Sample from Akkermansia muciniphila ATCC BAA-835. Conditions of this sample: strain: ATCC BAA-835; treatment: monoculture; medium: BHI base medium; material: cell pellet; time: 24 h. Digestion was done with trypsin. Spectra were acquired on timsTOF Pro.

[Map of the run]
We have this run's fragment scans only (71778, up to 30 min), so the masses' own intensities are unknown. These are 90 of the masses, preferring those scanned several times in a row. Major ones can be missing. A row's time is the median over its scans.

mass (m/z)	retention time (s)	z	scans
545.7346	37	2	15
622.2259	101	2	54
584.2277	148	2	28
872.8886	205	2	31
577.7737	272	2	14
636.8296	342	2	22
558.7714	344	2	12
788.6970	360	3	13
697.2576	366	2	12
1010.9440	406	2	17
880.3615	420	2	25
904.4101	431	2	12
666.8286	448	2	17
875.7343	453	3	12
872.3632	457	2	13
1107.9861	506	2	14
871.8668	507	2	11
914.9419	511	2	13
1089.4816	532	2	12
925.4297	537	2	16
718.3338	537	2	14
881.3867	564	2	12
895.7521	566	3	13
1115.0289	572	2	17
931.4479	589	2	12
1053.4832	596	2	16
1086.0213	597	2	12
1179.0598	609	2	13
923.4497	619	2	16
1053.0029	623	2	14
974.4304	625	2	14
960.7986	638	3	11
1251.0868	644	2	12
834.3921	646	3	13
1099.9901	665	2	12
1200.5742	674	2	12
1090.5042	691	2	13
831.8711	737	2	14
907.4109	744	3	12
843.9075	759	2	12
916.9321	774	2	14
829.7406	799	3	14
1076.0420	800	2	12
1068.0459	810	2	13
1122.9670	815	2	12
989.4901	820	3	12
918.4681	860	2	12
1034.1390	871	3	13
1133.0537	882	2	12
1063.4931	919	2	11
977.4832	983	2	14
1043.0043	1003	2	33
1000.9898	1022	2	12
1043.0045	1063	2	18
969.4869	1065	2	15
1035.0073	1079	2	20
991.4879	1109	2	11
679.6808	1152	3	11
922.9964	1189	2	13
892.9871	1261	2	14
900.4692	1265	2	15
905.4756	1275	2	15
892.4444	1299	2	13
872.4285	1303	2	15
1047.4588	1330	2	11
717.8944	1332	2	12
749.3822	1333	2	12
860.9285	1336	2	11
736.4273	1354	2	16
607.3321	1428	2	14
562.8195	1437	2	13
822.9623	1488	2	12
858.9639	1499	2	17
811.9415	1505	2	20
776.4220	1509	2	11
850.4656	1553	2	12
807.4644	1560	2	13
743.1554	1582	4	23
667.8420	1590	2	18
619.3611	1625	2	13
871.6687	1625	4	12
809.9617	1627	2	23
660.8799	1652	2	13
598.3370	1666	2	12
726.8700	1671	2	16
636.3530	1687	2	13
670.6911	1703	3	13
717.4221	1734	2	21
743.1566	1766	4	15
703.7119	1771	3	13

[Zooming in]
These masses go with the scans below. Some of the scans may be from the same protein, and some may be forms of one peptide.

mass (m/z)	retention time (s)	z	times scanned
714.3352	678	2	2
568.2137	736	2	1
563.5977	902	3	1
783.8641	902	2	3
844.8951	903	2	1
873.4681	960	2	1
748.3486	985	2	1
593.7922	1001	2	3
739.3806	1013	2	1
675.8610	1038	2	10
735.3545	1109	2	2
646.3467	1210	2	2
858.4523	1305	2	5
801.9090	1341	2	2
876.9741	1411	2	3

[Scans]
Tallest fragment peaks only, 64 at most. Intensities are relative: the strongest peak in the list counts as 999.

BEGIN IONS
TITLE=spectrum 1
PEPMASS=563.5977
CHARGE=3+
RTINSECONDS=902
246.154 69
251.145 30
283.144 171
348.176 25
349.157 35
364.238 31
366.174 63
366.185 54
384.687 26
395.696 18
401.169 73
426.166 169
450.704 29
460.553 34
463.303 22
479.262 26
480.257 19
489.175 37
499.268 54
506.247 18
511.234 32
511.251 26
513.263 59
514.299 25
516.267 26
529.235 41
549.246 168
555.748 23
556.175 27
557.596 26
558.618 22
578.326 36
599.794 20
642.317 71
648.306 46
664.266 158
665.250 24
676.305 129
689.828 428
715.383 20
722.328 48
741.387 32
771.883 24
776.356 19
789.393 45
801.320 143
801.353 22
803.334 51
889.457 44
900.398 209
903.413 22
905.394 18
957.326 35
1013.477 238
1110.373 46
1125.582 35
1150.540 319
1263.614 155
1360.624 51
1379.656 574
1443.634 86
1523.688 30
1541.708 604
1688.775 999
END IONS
Peaks accounted for:
246.154,y2
549.246,y5
664.266,y6
801.320,y7
401.169,y7++
900.398,y8
450.704,y8++
1013.477,y9
1150.540,y10
1263.614,y11
689.828,y12++
1541.708,y13
426.166,b3
676.305,b5
789.393,b6
513.263,b8++
1443.634,b12
722.328,b12++
1360.624,y12-H2O
1523.688,y13-H2O
283.144,a2
557.596,prec-H2O+++
1688.775,prec
366.174,int(DIH)
463.303,int(IHIV)
479.262,int(DIHI)
Best candidate: FYDIHIVHDGMDAR, probability 99%

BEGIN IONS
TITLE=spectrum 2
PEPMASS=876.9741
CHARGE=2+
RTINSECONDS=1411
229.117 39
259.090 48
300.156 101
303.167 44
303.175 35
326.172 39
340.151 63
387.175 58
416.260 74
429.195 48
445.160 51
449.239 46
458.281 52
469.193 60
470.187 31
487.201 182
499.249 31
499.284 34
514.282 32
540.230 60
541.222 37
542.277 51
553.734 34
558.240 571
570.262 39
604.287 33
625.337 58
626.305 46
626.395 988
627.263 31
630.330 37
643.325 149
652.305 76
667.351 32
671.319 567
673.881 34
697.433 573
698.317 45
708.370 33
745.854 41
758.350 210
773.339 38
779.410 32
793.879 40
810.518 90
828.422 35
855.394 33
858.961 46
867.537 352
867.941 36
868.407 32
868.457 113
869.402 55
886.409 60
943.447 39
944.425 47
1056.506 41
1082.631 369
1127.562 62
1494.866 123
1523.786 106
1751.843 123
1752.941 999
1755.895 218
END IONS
Peaks accounted for:
303.175,y2
416.260,y3
626.395,y5
697.433,y6
810.518,y7
867.537,y8
1082.631,y10
1494.866,y14
259.090,b2
487.201,b4
558.240,b5
671.319,b6
758.350,b7
886.409,b8
943.447,b9
1056.506,b10
1127.562,b11
469.193,b4-H2O
540.230,b5-H2O
868.407,b8-H2O
869.402,b8-NH3
643.325,a6
868.457,prec-NH3++
1752.941,prec
229.117,int(LD)
300.156,int(LDA)
429.195,int(ELDA)
Best candidate: EELDAISQGLAPLLQR, probability 99%

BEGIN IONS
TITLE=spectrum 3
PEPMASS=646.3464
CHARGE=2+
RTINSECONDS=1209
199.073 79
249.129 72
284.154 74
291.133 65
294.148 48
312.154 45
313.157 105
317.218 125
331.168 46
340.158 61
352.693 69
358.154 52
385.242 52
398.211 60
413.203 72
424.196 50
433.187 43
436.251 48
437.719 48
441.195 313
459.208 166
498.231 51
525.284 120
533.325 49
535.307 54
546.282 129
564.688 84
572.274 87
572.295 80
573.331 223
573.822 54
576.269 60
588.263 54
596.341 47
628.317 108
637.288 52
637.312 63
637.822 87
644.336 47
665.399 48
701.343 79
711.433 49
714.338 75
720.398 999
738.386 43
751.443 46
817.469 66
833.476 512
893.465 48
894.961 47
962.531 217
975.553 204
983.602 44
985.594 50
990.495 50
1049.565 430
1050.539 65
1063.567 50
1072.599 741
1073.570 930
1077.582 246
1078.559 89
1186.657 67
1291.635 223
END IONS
Peaks accounted for:
317.218,y3
573.331,y6
720.398,y7
833.476,y8
962.531,y9
1049.565,y10
525.284,y10++
459.208,b4
572.295,b5
312.154,b3-H2O
441.195,b4-H2O
701.343,b6-H2O
Best candidate: ELSELFANAGIK, probability 99%

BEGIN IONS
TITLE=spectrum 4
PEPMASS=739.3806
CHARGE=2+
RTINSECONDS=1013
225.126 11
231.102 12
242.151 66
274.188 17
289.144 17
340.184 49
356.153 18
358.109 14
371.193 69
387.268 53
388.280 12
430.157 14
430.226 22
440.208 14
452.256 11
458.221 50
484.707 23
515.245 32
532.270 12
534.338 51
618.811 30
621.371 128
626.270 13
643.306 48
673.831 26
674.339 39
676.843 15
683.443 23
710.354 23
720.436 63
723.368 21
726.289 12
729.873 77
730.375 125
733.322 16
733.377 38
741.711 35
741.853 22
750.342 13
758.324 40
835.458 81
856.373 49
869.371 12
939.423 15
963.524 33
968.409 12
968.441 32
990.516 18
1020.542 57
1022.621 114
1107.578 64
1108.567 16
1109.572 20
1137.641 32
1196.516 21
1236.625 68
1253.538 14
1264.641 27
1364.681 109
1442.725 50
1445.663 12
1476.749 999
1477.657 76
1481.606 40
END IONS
Peaks accounted for:
274.188,y2
387.268,y3
534.338,y4
621.371,y5
720.436,y6
835.458,y7
963.524,y8
1020.542,y9
1107.578,y10
1236.625,y11
618.811,y11++
1364.681,y12
242.151,b2
371.193,b3
458.221,b4
515.245,b5
643.306,b6
758.324,b7
673.831,y12-H2O++
674.339,y12-NH3++
225.126,b2-NH3
440.208,b4-H2O
626.270,b6-NH3
430.226,a4
730.375,prec-H2O++
Best candidate: LQESGQDVSFIVR, probability 99%

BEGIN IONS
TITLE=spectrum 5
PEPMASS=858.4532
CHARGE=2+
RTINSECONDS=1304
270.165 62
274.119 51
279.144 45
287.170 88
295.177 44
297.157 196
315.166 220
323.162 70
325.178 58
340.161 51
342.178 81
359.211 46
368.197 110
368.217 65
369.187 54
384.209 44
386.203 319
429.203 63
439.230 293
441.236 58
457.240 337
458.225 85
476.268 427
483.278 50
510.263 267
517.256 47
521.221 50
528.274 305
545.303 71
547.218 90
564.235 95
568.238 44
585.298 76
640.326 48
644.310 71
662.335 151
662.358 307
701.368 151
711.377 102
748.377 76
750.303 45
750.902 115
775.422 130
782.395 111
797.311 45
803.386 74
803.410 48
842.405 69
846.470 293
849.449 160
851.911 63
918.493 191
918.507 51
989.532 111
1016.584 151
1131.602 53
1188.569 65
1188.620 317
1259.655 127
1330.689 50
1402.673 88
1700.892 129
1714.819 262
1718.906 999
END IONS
Peaks accounted for:
476.268,y4
662.358,y5
775.422,y6
846.470,y7
1016.584,y9
1131.602,y10
1188.620,y11
1259.655,y12
1330.689,y13
701.368,y14++
750.902,y15++
315.166,b4
386.203,b5
457.240,b6
528.274,b7
585.298,b8
297.157,b4-H2O
368.197,b5-H2O
439.230,b6-H2O
510.263,b7-H2O
287.170,a4
849.449,prec-H2O++
274.119,int(WS)
Best candidate: GASVAAAGDGLALWSIEK, probability 99%

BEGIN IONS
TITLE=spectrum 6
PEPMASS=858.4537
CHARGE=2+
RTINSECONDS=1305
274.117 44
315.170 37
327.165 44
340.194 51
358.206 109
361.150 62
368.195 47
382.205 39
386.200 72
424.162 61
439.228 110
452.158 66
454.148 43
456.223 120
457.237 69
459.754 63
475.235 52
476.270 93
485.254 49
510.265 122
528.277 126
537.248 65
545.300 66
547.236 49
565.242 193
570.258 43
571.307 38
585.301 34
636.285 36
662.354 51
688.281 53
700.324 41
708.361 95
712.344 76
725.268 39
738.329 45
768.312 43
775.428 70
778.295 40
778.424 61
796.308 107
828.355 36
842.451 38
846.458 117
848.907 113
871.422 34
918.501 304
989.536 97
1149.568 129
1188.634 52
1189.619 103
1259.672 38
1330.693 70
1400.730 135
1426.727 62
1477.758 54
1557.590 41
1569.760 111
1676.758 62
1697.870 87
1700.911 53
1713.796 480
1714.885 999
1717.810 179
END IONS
Same precursor as scan 5 and at about the same time. Recurring here: that scan's b8, y4, y5, y6, y7, y11, y12 and y13.
Peaks accounted for:
476.270,y4
662.354,y5
775.428,y6
846.458,y7
1188.634,y11
1259.672,y12
1330.693,y13
315.170,b4
386.200,b5
457.237,b6
528.277,b7
585.301,b8
700.324,b9
1569.760,b17
368.195,b5-H2O
439.228,b6-H2O
510.265,b7-H2O
358.206,a5
Best candidate: GASVAAAGDGLALWSIEK, probability 99%
Further peaks fit a co-eluting peptide: GSFC[Carbamidomethyl]IC[Carbamidomethyl]APLYQELR/2 at m/z 857.40, with b4 452.158, y4 545.300, b5 565.242, y5 708.361, b6 725.268, b7 796.308, y7 918.501, y8 989.536, y9 1149.568

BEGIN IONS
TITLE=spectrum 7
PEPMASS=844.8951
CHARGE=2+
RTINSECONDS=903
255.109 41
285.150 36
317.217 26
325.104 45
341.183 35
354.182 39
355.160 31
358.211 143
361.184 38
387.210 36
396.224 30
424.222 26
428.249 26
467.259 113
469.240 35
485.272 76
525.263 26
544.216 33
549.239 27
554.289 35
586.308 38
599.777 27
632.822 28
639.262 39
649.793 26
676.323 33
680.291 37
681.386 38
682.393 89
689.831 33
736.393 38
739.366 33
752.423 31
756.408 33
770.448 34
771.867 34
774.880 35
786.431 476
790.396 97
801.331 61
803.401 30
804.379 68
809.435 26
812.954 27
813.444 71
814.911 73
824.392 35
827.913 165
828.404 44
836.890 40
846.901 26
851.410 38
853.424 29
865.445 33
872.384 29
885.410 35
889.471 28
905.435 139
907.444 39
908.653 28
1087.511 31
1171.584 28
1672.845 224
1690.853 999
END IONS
Same neutral mass as scan 1, in a different charge state and at about the same time. Recurring here: that scan's y5, y7 and y12++.
Peaks accounted for:
361.184,y3
549.239,y5
801.331,y7
689.831,y12++
Best candidate: FYDIHIVHDGMDAR, probability 90%

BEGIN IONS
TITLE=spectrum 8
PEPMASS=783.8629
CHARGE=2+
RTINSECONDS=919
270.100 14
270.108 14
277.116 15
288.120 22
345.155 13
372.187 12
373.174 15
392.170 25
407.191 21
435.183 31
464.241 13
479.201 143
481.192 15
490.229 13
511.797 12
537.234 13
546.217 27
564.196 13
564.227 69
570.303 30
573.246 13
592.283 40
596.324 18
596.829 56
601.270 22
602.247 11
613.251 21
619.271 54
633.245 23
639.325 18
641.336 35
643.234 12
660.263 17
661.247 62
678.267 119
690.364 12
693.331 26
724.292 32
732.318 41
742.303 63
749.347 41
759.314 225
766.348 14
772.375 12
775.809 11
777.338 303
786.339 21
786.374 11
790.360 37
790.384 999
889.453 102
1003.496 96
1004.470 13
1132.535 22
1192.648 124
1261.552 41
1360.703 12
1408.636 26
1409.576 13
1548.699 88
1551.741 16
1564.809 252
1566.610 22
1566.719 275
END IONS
Peaks accounted for:
392.170,y3
479.201,y4
592.283,y5
693.331,y6
790.384,y7
889.453,y8
1003.496,y9
1132.535,y10
1408.636,y12
288.120,b3
435.183,b4
564.227,b5
678.267,b6
777.338,b7
772.375,y7-H2O
270.108,b3-H2O
546.217,b5-H2O
660.263,b6-H2O
661.247,b6-NH3
407.191,a4
749.347,a7
1566.719,prec
277.116,int(EF)
490.229,int(FENV)
Best candidate: GTEFENVPTISC[Carbamidomethyl]GR, probability 99%

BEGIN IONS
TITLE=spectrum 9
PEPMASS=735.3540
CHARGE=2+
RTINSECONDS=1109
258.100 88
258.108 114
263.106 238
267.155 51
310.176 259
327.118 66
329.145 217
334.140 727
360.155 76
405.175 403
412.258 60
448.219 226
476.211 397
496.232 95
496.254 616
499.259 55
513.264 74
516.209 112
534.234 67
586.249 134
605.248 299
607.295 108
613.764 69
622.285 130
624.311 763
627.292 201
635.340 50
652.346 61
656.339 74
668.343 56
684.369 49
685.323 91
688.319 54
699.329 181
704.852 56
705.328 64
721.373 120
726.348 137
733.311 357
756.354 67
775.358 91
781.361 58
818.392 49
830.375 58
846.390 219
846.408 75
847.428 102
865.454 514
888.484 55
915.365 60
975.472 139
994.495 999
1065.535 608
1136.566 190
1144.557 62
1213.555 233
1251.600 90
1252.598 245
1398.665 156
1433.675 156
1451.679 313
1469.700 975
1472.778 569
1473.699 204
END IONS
Peaks accounted for:
310.176,y2
496.254,y3
624.311,y4
865.454,y6
994.495,y7
1065.535,y8
1136.566,y9
1251.600,y10
1398.665,y11
334.140,b3
405.175,b4
476.211,b5
605.248,b6
733.311,b7
846.408,b8
448.219,a5
726.348,prec-H2O++
1469.700,prec
258.108,int(EQ)
329.145,int(AEQ)
Best candidate: AFDAAEQIQWYK, probability 99%

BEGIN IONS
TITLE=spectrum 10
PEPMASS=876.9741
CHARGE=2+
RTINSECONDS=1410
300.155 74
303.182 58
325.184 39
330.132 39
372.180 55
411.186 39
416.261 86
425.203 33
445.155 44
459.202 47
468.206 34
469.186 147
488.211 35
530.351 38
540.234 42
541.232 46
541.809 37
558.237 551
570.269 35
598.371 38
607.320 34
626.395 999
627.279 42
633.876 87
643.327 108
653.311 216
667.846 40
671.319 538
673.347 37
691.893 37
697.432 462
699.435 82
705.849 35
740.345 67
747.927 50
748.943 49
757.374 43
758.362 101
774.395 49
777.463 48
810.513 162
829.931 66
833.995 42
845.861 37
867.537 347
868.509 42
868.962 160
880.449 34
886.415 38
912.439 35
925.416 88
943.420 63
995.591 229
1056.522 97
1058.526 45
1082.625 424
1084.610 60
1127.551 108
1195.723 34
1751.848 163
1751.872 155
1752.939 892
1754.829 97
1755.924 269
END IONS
The same precursor as scan 2 and at about the same time. Recurring here: scan 2's b11, y2, y3, y5, y6, y7, y8 and y10.
Peaks accounted for:
303.182,y2
416.261,y3
626.395,y5
697.432,y6
810.513,y7
867.537,y8
995.591,y9
1082.625,y10
541.809,y10++
1195.723,y11
598.371,y11++
633.876,y12++
747.927,y14++
372.180,b3
558.237,b5
671.319,b6
758.362,b7
886.415,b8
943.420,b9
1056.522,b10
1127.551,b11
469.186,b4-H2O
540.234,b5-H2O
653.311,b6-H2O
740.345,b7-H2O
925.416,b9-H2O
643.327,a6
1752.939,prec
300.155,int(LDA)
Best candidate: EELDAISQGLAPLLQR, probability 99%

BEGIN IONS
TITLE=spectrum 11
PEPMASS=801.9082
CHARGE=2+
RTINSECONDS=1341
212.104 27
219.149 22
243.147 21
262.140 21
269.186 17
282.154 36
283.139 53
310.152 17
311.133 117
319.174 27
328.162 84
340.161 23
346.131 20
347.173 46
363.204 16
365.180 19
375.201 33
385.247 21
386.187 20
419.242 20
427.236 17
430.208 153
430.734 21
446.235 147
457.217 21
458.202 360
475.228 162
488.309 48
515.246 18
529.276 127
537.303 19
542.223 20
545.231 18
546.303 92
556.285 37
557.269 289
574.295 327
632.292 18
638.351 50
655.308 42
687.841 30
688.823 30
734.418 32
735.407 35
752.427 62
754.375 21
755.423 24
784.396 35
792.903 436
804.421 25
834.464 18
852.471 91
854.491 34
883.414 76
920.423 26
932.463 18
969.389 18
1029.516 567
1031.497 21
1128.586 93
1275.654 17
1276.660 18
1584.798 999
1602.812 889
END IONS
Peaks accounted for:
262.140,y2
488.309,y4
932.463,y7
1029.516,y8
1128.586,y9
1275.654,y10
328.162,b4
475.228,b5
574.295,b6
310.152,b4-H2O
311.133,b4-NH3
457.217,b5-H2O
458.202,b5-NH3
556.285,b6-H2O
557.269,b6-NH3
546.303,a6
792.903,prec-H2O++
1602.812,prec
375.201,int(GAFV)
542.223,int(PEWE)
655.308,int(PEWEL)
1276.660,y10 isotope
Best candidate: QAGAFVPEWELLDK, probability 90%

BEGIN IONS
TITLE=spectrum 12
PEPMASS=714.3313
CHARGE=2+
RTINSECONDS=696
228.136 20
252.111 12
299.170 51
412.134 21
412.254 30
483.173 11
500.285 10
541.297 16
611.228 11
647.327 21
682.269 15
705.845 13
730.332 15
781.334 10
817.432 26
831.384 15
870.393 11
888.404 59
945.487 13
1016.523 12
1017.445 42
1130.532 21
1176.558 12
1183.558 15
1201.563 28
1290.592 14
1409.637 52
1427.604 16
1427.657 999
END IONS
Peaks accounted for:
647.327,y6
817.432,y8
945.487,y9
1016.523,y10
1176.558,y11
1290.592,y12
252.111,b2
412.134,b3
483.173,b4
611.228,b5
682.269,b6
781.334,b7
1427.657,prec
Best candidate: HNC[Carbamidomethyl]AQAVC[Carbamidomethyl]AALGR, probability 90%

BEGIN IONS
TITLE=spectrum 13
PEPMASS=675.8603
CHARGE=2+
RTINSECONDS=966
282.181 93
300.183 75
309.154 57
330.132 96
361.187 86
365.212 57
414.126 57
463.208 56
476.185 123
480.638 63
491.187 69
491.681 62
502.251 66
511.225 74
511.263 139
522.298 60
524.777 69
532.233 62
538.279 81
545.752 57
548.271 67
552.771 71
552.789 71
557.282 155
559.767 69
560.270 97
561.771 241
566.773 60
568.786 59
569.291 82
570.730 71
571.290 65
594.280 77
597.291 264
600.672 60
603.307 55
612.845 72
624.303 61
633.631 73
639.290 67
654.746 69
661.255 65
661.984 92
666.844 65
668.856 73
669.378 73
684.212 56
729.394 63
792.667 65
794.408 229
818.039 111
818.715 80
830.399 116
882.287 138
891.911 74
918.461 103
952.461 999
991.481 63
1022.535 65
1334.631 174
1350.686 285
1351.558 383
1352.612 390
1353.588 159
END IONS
Peaks accounted for: no ion series assigned
Best candidate: no peptide assigned

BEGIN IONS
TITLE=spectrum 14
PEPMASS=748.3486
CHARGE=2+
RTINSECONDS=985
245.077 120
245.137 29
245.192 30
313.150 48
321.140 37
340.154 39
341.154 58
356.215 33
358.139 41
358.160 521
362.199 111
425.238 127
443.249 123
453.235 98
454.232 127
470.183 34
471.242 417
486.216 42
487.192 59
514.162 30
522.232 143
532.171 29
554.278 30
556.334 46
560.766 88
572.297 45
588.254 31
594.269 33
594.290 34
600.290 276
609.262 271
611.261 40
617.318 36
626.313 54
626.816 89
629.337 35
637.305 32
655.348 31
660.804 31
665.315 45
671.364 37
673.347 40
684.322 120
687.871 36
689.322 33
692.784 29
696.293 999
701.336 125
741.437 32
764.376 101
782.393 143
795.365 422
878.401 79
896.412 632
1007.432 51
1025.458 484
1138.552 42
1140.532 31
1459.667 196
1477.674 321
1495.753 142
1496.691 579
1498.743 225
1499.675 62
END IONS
Peaks accounted for:
362.199,y4
522.232,y5
609.262,y6
696.293,y7
795.365,y8
896.412,y9
1025.458,y10
1138.552,y11
626.313,y12++
245.077,b2
358.160,b3
471.242,b4
600.290,b5
701.336,b6
878.401,y9-H2O
1007.432,y10-H2O
560.766,y11-H2O++
617.318,y12-H2O++
340.154,b3-H2O
453.235,b4-H2O
782.393,b7-H2O
443.249,a4
356.215,int(LLE)
Best candidate: EDLLETVSSC[Carbamidomethyl]GTGK, probability 99%

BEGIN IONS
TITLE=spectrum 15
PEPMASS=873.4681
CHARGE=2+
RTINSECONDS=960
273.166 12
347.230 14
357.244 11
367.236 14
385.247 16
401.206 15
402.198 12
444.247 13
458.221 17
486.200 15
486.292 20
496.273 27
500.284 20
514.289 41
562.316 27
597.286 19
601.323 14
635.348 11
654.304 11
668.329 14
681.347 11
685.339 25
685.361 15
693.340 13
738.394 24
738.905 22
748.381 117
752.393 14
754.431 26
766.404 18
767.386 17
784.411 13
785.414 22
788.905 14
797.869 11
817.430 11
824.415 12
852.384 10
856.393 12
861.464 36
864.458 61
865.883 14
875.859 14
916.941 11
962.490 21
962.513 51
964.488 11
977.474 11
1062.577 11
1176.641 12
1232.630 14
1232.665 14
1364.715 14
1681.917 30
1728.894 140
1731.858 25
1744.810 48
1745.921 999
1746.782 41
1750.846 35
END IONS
Peaks accounted for: no ion series assigned
Best candidate: unassigned

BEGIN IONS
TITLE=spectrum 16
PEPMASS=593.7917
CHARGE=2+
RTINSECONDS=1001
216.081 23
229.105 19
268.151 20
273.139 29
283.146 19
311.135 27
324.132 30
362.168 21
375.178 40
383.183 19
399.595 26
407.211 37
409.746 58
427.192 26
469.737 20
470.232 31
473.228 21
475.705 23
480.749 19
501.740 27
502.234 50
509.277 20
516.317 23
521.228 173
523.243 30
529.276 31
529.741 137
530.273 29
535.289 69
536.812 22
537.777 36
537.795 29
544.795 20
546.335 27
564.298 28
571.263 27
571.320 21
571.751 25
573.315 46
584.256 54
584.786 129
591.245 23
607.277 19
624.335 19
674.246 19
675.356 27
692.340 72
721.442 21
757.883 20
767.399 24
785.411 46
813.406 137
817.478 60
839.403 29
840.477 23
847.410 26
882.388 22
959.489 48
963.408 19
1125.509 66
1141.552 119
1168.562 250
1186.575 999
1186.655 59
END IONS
Peaks accounted for: no ion series assigned
Best candidate: unknown

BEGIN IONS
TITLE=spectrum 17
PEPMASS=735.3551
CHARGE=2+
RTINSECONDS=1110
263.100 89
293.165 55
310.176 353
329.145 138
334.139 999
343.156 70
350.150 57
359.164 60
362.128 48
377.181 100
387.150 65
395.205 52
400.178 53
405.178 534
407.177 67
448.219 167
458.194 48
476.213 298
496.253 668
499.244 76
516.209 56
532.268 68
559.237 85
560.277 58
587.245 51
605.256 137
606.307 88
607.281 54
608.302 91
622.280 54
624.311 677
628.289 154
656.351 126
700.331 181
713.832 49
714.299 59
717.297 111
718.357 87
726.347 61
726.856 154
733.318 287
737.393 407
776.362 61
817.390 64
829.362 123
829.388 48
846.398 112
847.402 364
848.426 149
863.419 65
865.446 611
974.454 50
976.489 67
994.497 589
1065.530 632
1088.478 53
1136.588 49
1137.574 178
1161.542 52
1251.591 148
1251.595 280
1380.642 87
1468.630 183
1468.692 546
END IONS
Same precursor as scan 9 and at about the same time. The peaks in common include that scan's b8, y2, y3, y4, y6, y7, y8 and y10.
Peaks accounted for:
310.176,y2
496.253,y3
624.311,y4
737.393,y5
865.446,y6
994.497,y7
1065.530,y8
1251.595,y10
334.139,b3
405.178,b4
476.213,b5
605.256,b6
733.318,b7
846.398,b8
974.454,b9
607.281,y4-NH3
848.426,y6-NH3
976.489,y7-H2O
560.277,y9-NH3++
1380.642,y11-H2O
587.245,b6-H2O
829.362,b8-NH3
377.181,a4
448.219,a5
726.347,prec-H2O++
263.100,int(FD)
329.145,int(AEQ)
350.150,int(WY)
387.150,int(DAAE)
Best candidate: AFDAAEQIQWYK, probability 99%

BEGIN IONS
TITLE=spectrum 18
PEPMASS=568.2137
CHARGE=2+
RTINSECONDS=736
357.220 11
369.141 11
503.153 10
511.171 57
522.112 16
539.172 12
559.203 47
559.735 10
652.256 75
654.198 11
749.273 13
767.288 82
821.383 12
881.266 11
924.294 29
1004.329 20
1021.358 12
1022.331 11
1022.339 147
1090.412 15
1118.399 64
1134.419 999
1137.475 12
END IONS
Peaks accounted for: no ion series assigned
Best candidate: no reliable match

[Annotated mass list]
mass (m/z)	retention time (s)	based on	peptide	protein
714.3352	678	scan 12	HNC[Carbamidomethyl]AQAVC[Carbamidomethyl]AALGR	C_GCAxxG_C_C family protein (B2UQH9)
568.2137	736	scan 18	unlabelled	-
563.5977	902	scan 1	FYDIHIVHDGMDAR	Glycosyl transferase family 8 (B2UQN6)
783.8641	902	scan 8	GTEFENVPTISC[Carbamidomethyl]GR	Glycosyl transferase family 8 (B2UQN6)
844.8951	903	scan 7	FYDIHIVHDGMDAR	Glycosyl transferase family 8 (B2UQN6)
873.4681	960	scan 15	unlabelled	-
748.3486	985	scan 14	EDLLETVSSC[Carbamidomethyl]GTGK	C_GCAxxG_C_C family protein (B2UQH9)
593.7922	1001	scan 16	unlabelled	-
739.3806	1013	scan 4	LQESGQDVSFIVR	2-dehydropantoate 2-reductase (B2UN62)
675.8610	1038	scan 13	unlabelled	-
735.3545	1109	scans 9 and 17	AFDAAEQIQWYK	2-dehydropantoate 2-reductase (B2UN62)
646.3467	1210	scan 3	ELSELFANAGIK	2-dehydropantoate 2-reductase (B2UN62)
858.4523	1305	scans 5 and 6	GASVAAAGDGLALWSIEK	Glycosyl transferase family 8 (B2UQN6)
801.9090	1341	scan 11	QAGAFVPEWELLDK	2-dehydropantoate 2-reductase (B2UN62)
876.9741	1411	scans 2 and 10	EELDAISQGLAPLLQR	Glycosyl transferase family 8 (B2UQN6)

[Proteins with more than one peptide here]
- Scans 1, 2, 5, 6, 7, 8 and 10: 4 peptides of Glycosyl transferase family 8 (Amuc_0939, B2UQN6). These scans cover residues 51-64, 145-162, 257-270 and 317-332 of its 371 residues.
- Scans 3, 4, 9, 11 and 17: 4 peptides of 2-dehydropantoate 2-reductase (Amuc_1859, B2UN62). These scans cover residues 19-31, 161-172, 175-186 and 283-296 of its 311 residues.
- Scans 12 and 14: 2 peptides of C_GCAxxG_C_C family protein (Amuc_0881, B2UQH9). These scans cover residues 37-63 of its 127 residues.